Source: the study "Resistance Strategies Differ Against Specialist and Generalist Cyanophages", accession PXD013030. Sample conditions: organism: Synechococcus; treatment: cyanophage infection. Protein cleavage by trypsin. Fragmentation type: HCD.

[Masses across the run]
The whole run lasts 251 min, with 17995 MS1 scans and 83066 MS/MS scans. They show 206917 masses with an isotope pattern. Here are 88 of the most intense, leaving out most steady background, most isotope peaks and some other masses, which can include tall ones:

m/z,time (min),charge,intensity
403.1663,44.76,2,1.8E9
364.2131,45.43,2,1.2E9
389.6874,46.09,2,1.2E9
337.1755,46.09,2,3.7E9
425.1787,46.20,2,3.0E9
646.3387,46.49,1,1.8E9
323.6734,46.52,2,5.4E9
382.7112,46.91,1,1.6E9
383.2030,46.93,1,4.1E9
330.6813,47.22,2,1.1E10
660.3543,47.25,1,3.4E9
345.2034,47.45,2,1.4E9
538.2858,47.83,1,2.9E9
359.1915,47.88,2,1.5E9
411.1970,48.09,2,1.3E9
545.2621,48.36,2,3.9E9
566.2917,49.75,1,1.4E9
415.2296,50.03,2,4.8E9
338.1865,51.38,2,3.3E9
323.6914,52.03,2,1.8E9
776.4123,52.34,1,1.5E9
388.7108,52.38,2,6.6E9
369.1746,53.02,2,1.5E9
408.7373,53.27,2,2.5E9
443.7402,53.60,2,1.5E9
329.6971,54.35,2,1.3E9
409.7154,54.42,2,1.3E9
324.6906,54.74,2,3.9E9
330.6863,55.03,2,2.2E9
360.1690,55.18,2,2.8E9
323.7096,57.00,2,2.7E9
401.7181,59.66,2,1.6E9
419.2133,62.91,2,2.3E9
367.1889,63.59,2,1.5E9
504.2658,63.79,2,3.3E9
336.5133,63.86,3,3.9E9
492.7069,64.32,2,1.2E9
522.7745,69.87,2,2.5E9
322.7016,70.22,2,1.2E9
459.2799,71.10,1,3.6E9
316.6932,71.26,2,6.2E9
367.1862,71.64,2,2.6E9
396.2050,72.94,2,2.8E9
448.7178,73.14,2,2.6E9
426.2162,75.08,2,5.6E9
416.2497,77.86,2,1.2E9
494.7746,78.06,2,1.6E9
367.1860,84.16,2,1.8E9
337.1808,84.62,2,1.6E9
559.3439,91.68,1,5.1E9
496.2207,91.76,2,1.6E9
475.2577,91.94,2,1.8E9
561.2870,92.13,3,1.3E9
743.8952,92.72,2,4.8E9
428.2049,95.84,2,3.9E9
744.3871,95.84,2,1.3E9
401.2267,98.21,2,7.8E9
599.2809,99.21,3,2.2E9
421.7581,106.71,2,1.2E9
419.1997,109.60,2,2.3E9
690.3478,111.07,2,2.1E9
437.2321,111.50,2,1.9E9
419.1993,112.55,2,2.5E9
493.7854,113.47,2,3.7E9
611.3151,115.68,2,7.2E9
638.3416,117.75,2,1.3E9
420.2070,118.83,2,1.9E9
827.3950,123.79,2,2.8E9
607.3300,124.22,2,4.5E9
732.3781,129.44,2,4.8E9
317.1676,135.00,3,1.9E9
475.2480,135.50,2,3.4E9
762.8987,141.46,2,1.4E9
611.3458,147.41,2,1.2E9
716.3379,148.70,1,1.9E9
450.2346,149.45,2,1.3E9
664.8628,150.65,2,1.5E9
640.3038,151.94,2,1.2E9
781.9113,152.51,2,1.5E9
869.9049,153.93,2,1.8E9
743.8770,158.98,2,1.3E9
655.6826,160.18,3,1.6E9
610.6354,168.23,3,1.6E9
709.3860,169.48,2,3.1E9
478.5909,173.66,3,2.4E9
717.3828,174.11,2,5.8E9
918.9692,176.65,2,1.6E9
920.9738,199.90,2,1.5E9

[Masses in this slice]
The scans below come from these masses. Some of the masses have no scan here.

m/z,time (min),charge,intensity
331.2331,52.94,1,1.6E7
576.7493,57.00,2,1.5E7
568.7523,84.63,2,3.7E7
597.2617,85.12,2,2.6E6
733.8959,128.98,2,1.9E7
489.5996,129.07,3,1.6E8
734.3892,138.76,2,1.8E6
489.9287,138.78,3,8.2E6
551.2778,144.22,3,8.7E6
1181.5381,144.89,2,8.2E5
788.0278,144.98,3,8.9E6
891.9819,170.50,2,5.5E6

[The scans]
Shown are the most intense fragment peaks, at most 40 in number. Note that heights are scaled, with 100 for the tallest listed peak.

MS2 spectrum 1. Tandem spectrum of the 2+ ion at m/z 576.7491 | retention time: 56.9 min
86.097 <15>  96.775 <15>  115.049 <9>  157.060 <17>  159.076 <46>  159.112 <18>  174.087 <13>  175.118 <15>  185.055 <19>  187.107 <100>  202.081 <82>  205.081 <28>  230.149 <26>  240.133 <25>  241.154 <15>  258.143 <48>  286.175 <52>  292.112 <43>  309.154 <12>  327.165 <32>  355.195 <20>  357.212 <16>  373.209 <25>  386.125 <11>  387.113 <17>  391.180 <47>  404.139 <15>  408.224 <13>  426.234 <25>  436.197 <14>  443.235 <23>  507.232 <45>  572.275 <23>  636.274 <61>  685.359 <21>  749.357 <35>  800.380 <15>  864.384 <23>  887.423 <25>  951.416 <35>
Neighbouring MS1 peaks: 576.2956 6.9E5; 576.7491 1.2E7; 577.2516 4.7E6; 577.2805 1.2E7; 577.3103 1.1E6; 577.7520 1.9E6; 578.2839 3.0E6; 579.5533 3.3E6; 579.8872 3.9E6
Marked peaks: {"175.118": "y1", "436.197": "y3", "507.232": "y4", "636.274": "y5", "749.357": "y6", "864.384": "y7", "951.416": "y8", "202.081": "b2", "404.139": "b4", "443.235": "y4-CH4SO", "572.275": "y5-CH4SO", "685.359": "y6-CH4SO", "887.423": "y8-CH4SO", "185.055": "b2-NH3", "386.125": "b4-H2O", "387.113": "b4-NH3", "174.087": "a2", "86.097": "immonium L/I"}
Proposed peptide: SNSDLEANM[Oxidation]R (confidence 99%)

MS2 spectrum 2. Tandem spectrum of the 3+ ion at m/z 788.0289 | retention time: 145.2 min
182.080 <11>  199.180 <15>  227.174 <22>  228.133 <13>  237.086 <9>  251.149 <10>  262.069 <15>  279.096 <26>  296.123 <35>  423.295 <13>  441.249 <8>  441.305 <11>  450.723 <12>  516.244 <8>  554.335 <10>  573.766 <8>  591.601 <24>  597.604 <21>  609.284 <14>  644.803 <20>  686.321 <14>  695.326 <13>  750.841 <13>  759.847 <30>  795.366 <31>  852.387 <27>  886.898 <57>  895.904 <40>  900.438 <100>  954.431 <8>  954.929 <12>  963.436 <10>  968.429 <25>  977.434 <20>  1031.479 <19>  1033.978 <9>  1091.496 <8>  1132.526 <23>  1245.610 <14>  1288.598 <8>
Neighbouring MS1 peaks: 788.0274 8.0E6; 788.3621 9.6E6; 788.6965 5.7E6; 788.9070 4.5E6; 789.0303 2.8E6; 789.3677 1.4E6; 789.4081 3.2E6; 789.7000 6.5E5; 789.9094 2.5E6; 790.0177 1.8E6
Marked peaks: {"182.080": "y1", "296.123": "y2", "251.149": "b2", "573.766": "b11^2", "609.284": "b12^2", "1288.598": "b13", "644.803": "b13^2", "695.326": "b14^2", "759.847": "b15^2", "795.366": "b16^2", "852.387": "b17^2", "895.904": "b18^2", "977.434": "b19^2", "1033.978": "b20^2", "279.096": "y2-NH3", "686.321": "b14-H2O^2", "750.841": "b15-H2O^2", "886.898": "b18-H2O^2", "968.429": "b19-H2O^2", "228.133": "int(IN)"}
Proposed peptide: HIQSNHGLSGDAATEANSYINY (confidence 99%)

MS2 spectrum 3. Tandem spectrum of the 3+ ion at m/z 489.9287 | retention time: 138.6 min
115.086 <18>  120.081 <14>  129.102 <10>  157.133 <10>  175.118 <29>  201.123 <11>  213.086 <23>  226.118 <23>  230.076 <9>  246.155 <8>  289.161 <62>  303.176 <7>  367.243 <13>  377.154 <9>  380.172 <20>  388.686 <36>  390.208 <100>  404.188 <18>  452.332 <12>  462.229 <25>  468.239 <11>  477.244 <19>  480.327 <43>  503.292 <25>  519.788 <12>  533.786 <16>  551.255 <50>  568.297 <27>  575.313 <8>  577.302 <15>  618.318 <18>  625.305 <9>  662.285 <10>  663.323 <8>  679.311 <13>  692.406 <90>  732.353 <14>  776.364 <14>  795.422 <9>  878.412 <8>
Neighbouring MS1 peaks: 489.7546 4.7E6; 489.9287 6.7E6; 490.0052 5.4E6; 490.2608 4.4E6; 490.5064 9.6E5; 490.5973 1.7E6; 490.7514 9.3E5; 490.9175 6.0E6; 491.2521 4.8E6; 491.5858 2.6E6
Marked peaks: {"175.118": "y1", "289.161": "y2", "404.188": "y3", "551.255": "y4", "679.311": "y5", "776.364": "y6", "388.686": "y6^2", "367.243": "b3", "480.327": "b4", "692.406": "b6", "662.285": "y5-NH3", "380.172": "y6-NH3^2", "452.332": "a4", "213.086": "int(PD)", "226.118": "int(PQ)", "230.076": "int(N[Deamidated]N)", "120.081": "immonium F"}
Proposed peptide: RPILPDPQFN[Deamidated]NR (confidence 95%)

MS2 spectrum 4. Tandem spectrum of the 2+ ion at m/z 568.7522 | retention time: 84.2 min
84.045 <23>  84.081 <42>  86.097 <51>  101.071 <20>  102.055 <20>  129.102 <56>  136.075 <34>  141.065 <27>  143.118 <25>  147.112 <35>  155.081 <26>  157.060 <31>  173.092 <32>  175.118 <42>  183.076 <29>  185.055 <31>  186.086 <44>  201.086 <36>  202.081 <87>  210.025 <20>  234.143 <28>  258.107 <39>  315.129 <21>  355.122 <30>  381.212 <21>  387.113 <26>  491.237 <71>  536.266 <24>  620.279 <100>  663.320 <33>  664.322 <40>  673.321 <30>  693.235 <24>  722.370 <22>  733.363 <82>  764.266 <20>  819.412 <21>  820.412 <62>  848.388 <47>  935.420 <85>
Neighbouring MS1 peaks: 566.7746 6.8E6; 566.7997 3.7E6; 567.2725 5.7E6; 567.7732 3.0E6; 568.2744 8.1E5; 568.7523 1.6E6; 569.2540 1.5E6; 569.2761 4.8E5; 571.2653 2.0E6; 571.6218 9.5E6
Compared with scan 1, this peptide measures about 15.99 Da lighter. The peaks in common include that scan's b2 and y1. Moved by the same mass: that scan's y4 to 491.237, y5 to 620.279, y6 to 733.363, y7 to 848.388, y8 to 935.420.
Marked peaks: {"175.118": "y1", "491.237": "y4", "620.279": "y5", "733.363": "y6", "848.388": "y7", "935.420": "y8", "202.081": "b2", "185.055": "b2-NH3", "387.113": "b4-NH3", "173.092": "int(EA-CO)", "183.076": "int(EA-H2O)", "186.086": "int(AN)", "201.086": "int(EA)", "315.129": "int(EAN)", "84.045": "immonium E-H2O", "86.097": "immonium L/I", "102.055": "immonium E"}
Proposed peptide: SNSDLEANMR (confidence 99%)

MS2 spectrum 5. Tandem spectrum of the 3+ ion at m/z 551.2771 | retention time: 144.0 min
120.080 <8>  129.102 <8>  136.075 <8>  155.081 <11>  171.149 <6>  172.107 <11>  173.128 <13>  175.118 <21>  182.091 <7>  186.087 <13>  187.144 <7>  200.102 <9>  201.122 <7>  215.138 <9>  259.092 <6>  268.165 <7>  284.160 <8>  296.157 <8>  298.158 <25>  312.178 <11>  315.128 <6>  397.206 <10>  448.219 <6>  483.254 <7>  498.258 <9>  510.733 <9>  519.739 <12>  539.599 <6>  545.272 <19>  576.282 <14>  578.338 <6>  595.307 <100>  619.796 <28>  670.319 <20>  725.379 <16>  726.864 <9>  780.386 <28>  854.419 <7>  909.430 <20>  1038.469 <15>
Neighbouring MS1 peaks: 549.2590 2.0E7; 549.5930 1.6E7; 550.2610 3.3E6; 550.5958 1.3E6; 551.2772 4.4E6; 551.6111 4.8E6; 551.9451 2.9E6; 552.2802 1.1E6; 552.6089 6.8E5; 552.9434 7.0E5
Marked peaks: {"175.118": "y1", "312.178": "y2", "498.258": "y3", "595.307": "y4", "298.158": "y4^2", "780.386": "y6", "909.430": "y7", "1038.469": "y8", "519.739": "y8^2", "576.282": "y9^2", "619.796": "y10^2", "670.319": "y11^2", "726.864": "y12^2", "200.102": "b2", "510.733": "y8-H2O^2", "182.091": "b2-H2O", "296.157": "b3-NH3", "397.206": "b4-NH3", "483.254": "b5-H2O", "725.379": "b7-H2O", "854.419": "b8-H2O", "172.107": "a2", "545.272": "p-H2O^3", "173.128": "int(SL-CO)", "186.087": "int(GQ)", "187.144": "int(LT-CO)", "201.122": "int(SL)", "215.138": "int(LT)", "259.092": "int(EE)", "315.128": "int(EGQ)"}
Proposed peptide: QALTSLEEGQPWHR (confidence 99%)

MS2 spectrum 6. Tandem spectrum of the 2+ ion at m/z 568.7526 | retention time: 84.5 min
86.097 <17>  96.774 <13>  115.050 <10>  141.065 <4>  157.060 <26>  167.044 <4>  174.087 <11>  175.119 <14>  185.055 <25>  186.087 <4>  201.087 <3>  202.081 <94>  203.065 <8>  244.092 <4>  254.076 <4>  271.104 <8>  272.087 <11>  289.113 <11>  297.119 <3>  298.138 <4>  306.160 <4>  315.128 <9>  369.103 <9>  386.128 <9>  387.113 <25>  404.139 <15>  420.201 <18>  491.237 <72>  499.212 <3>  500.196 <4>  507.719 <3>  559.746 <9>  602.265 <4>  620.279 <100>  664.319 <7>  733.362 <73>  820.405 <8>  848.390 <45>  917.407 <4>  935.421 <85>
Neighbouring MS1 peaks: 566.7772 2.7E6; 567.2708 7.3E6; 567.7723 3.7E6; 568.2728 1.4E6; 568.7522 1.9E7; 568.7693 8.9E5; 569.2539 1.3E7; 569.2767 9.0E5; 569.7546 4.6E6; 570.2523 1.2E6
The same precursor as scan 4 and at about the same time. Recurring here: that scan's b2, y1, y4, y5, y6, y7 and y8.
Marked peaks: {"175.119": "y1", "306.160": "y2", "420.201": "y3", "491.237": "y4", "620.279": "y5", "733.362": "y6", "848.390": "y7", "935.421": "y8", "202.081": "b2", "289.113": "b3", "404.139": "b4", "602.265": "y5-H2O", "917.407": "y8-H2O", "185.055": "b2-NH3", "271.104": "b3-H2O", "272.087": "b3-NH3", "386.128": "b4-H2O", "387.113": "b4-NH3", "499.212": "b5-H2O", "500.196": "b5-NH3", "174.087": "a2", "559.746": "p-H2O^2", "186.087": "int(AN)", "201.087": "int(EA)", "203.065": "int(SD)", "297.119": "int(EAN-H2O)", "315.128": "int(EAN)", "86.097": "immonium L/I"}
Proposed peptide: SNSDLEANMR (confidence 99%)

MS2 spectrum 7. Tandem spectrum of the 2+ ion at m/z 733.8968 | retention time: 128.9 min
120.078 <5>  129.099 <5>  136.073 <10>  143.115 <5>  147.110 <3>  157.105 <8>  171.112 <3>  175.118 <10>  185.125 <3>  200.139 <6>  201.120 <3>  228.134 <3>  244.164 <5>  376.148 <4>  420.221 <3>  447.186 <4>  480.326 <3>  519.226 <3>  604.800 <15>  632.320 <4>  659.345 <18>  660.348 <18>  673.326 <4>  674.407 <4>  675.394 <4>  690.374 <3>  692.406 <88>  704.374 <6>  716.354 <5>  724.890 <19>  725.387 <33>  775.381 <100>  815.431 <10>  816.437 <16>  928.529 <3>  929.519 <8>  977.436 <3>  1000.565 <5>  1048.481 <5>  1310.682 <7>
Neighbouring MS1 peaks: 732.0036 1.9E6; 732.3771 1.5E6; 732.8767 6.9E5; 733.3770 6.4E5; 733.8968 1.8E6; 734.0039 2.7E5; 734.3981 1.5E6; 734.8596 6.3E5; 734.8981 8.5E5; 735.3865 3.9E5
Relative to scan 3, the neutral mass is about 0.99 Da lighter. Shared peaks include scan 3's b4, b6 and y1. Moved by the same mass: that scan's y6 to 775.381.
Marked peaks: {"175.118": "y1", "775.381": "y6", "1310.682": "y11", "480.326": "b4", "692.406": "b6", "724.890": "p-H2O^2", "725.387": "p-NH3^2", "120.078": "immonium F"}
Proposed peptide: RPILPDPQFNNR (confidence 90%)

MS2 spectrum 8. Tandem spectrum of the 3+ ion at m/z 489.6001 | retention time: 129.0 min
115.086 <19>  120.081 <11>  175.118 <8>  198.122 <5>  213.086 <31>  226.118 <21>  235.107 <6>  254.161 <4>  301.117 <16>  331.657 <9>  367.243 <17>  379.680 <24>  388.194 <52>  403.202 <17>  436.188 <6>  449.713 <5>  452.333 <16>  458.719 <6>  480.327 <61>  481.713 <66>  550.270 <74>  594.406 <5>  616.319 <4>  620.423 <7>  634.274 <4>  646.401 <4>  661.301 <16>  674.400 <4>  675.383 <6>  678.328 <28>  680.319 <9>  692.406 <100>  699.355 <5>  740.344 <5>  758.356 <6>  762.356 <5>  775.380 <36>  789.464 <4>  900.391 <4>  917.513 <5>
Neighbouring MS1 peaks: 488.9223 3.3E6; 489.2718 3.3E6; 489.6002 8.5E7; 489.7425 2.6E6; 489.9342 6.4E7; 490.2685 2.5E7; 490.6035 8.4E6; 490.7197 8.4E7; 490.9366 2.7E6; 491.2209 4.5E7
The same neutral mass as scan 7, in a different charge state and at about the same time. The peaks in common include that scan's b4, b6, y1 and y6.
Marked peaks: {"175.118": "y1", "403.202": "y3", "550.270": "y4", "678.328": "y5", "775.380": "y6", "388.194": "y6^2", "254.161": "b2", "367.243": "b3", "480.327": "b4", "692.406": "b6", "789.464": "b7", "917.513": "b8", "661.301": "y5-NH3", "758.356": "y6-NH3", "379.680": "y6-NH3^2", "674.400": "b6-H2O", "675.383": "b6-NH3", "452.333": "a4", "198.122": "int(PQ-CO)", "213.086": "int(PD)", "226.118": "int(PQ)", "120.081": "immonium F"}
Proposed peptide: RPILPDPQFNNR (confidence 99%)

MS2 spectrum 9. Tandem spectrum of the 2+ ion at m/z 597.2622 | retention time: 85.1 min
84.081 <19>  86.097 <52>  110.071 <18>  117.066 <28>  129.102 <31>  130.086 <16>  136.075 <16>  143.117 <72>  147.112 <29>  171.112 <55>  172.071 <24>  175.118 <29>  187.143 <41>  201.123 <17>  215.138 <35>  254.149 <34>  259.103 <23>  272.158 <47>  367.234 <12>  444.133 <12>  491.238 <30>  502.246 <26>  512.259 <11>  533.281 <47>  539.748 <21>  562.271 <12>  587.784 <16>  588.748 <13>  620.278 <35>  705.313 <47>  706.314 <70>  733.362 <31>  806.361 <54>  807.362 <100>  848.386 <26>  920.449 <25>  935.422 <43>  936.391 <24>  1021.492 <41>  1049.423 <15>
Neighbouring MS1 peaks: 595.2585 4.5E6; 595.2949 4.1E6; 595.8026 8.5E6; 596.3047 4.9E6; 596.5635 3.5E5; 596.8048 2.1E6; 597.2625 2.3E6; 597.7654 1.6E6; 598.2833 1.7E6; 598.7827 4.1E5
Against scan 6, the neutral mass is about 57.02 Da heavier. Shared peaks include that scan's y1, y4, y5, y6, y7 and y8. Moved by the same mass: that scan's b2 to 259.103.
Marked peaks: {"175.118": "y1", "491.238": "y4", "620.278": "y5", "733.362": "y6", "848.386": "y7", "935.422": "y8", "259.103": "b2", "444.133": "b4-NH3", "117.066": "a1", "588.748": "p-NH3^2", "86.097": "immonium L/I"}
Proposed peptide: [Carbamidomethyl]-SNSDLEANMR (confidence 60%)

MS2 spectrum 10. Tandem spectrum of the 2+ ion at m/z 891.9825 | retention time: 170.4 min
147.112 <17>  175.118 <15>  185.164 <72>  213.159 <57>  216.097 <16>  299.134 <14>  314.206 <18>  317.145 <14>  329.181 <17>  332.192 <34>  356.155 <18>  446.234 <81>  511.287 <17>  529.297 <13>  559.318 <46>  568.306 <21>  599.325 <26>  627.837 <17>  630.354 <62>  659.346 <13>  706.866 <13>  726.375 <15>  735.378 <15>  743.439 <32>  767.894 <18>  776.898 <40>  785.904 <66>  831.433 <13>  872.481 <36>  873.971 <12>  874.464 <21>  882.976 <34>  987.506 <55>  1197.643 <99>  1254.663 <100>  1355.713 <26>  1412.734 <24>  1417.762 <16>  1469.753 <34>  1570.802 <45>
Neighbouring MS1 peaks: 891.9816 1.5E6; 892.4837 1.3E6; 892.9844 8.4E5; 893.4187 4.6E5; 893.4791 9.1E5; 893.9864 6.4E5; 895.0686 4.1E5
Marked peaks: {"147.112": "y1", "332.192": "y3", "446.234": "y4", "559.318": "y5", "630.354": "y6", "743.439": "y7", "872.481": "y8", "987.506": "y9", "1197.643": "y11", "599.325": "y11^2", "1254.663": "y12", "627.837": "y12^2", "1355.713": "y13", "1412.734": "y14", "706.866": "y14^2", "1469.753": "y15", "735.378": "y15^2", "1570.802": "y16", "785.904": "y16^2", "213.159": "b2", "314.206": "b3", "529.297": "b6", "726.375": "y15-H2O^2", "776.898": "y16-H2O^2", "511.287": "b6-H2O", "568.306": "b7-H2O", "185.164": "a2", "882.976": "p-H2O^2", "216.097": "int(TGG)", "317.145": "int(TGGT)"}
Proposed peptide: LVTGGTGPLDELAINGQK (confidence 99%)

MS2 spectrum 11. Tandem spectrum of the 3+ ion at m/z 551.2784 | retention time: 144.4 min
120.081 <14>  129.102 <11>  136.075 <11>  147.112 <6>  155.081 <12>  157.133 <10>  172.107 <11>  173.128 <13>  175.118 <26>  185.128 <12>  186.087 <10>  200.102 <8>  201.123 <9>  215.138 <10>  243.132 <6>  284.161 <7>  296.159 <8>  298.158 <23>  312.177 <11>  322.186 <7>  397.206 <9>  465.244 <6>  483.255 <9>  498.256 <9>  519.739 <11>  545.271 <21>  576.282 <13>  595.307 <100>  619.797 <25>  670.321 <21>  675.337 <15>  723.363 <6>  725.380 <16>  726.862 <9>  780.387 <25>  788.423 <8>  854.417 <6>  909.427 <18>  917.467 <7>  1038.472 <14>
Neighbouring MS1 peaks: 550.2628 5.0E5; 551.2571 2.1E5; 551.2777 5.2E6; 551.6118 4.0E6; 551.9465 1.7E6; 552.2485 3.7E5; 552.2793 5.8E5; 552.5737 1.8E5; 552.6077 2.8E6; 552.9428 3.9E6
The same precursor as scan 5 and at about the same time. The peaks in common include that scan's y6, y7, y8, y8^2, y9^2, y10^2, y11^2 and y12^2.
Marked peaks: {"175.118": "y1", "312.177": "y2", "498.256": "y3", "595.307": "y4", "298.158": "y4^2", "723.363": "y5", "780.387": "y6", "909.427": "y7", "1038.472": "y8", "519.739": "y8^2", "576.282": "y9^2", "619.797": "y10^2", "670.321": "y11^2", "726.862": "y12^2", "200.102": "b2", "296.159": "b3-NH3", "397.206": "b4-NH3", "483.255": "b5-H2O", "725.380": "b7-H2O", "854.417": "b8-H2O", "172.107": "a2", "545.271": "p-H2O^3", "157.133": "int(AL-CO)", "173.128": "int(SL-CO)", "185.128": "int(AL)", "186.087": "int(GQ)", "201.123": "int(SL)", "215.138": "int(LT)", "243.132": "int(LE)"}
Proposed peptide: QALTSLEEGQPWHR (confidence 99%)

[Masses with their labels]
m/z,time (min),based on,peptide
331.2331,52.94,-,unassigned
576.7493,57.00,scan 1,SNSDLEANM[Oxidation]R
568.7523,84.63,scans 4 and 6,SNSDLEANMR
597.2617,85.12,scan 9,[Carbamidomethyl]-SNSDLEANMR (uncertain)
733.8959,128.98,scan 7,RPILPDPQFNNR
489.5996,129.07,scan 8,RPILPDPQFNNR
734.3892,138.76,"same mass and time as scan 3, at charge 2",RPILPDPQFN[Deamidated]NR
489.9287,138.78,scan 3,RPILPDPQFN[Deamidated]NR
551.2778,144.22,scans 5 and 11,QALTSLEEGQPWHR
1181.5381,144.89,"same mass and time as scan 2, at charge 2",HIQSNHGLSGDAATEANSYINY
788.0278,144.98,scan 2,HIQSNHGLSGDAATEANSYINY
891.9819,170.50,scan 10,LVTGGTGPLDELAINGQK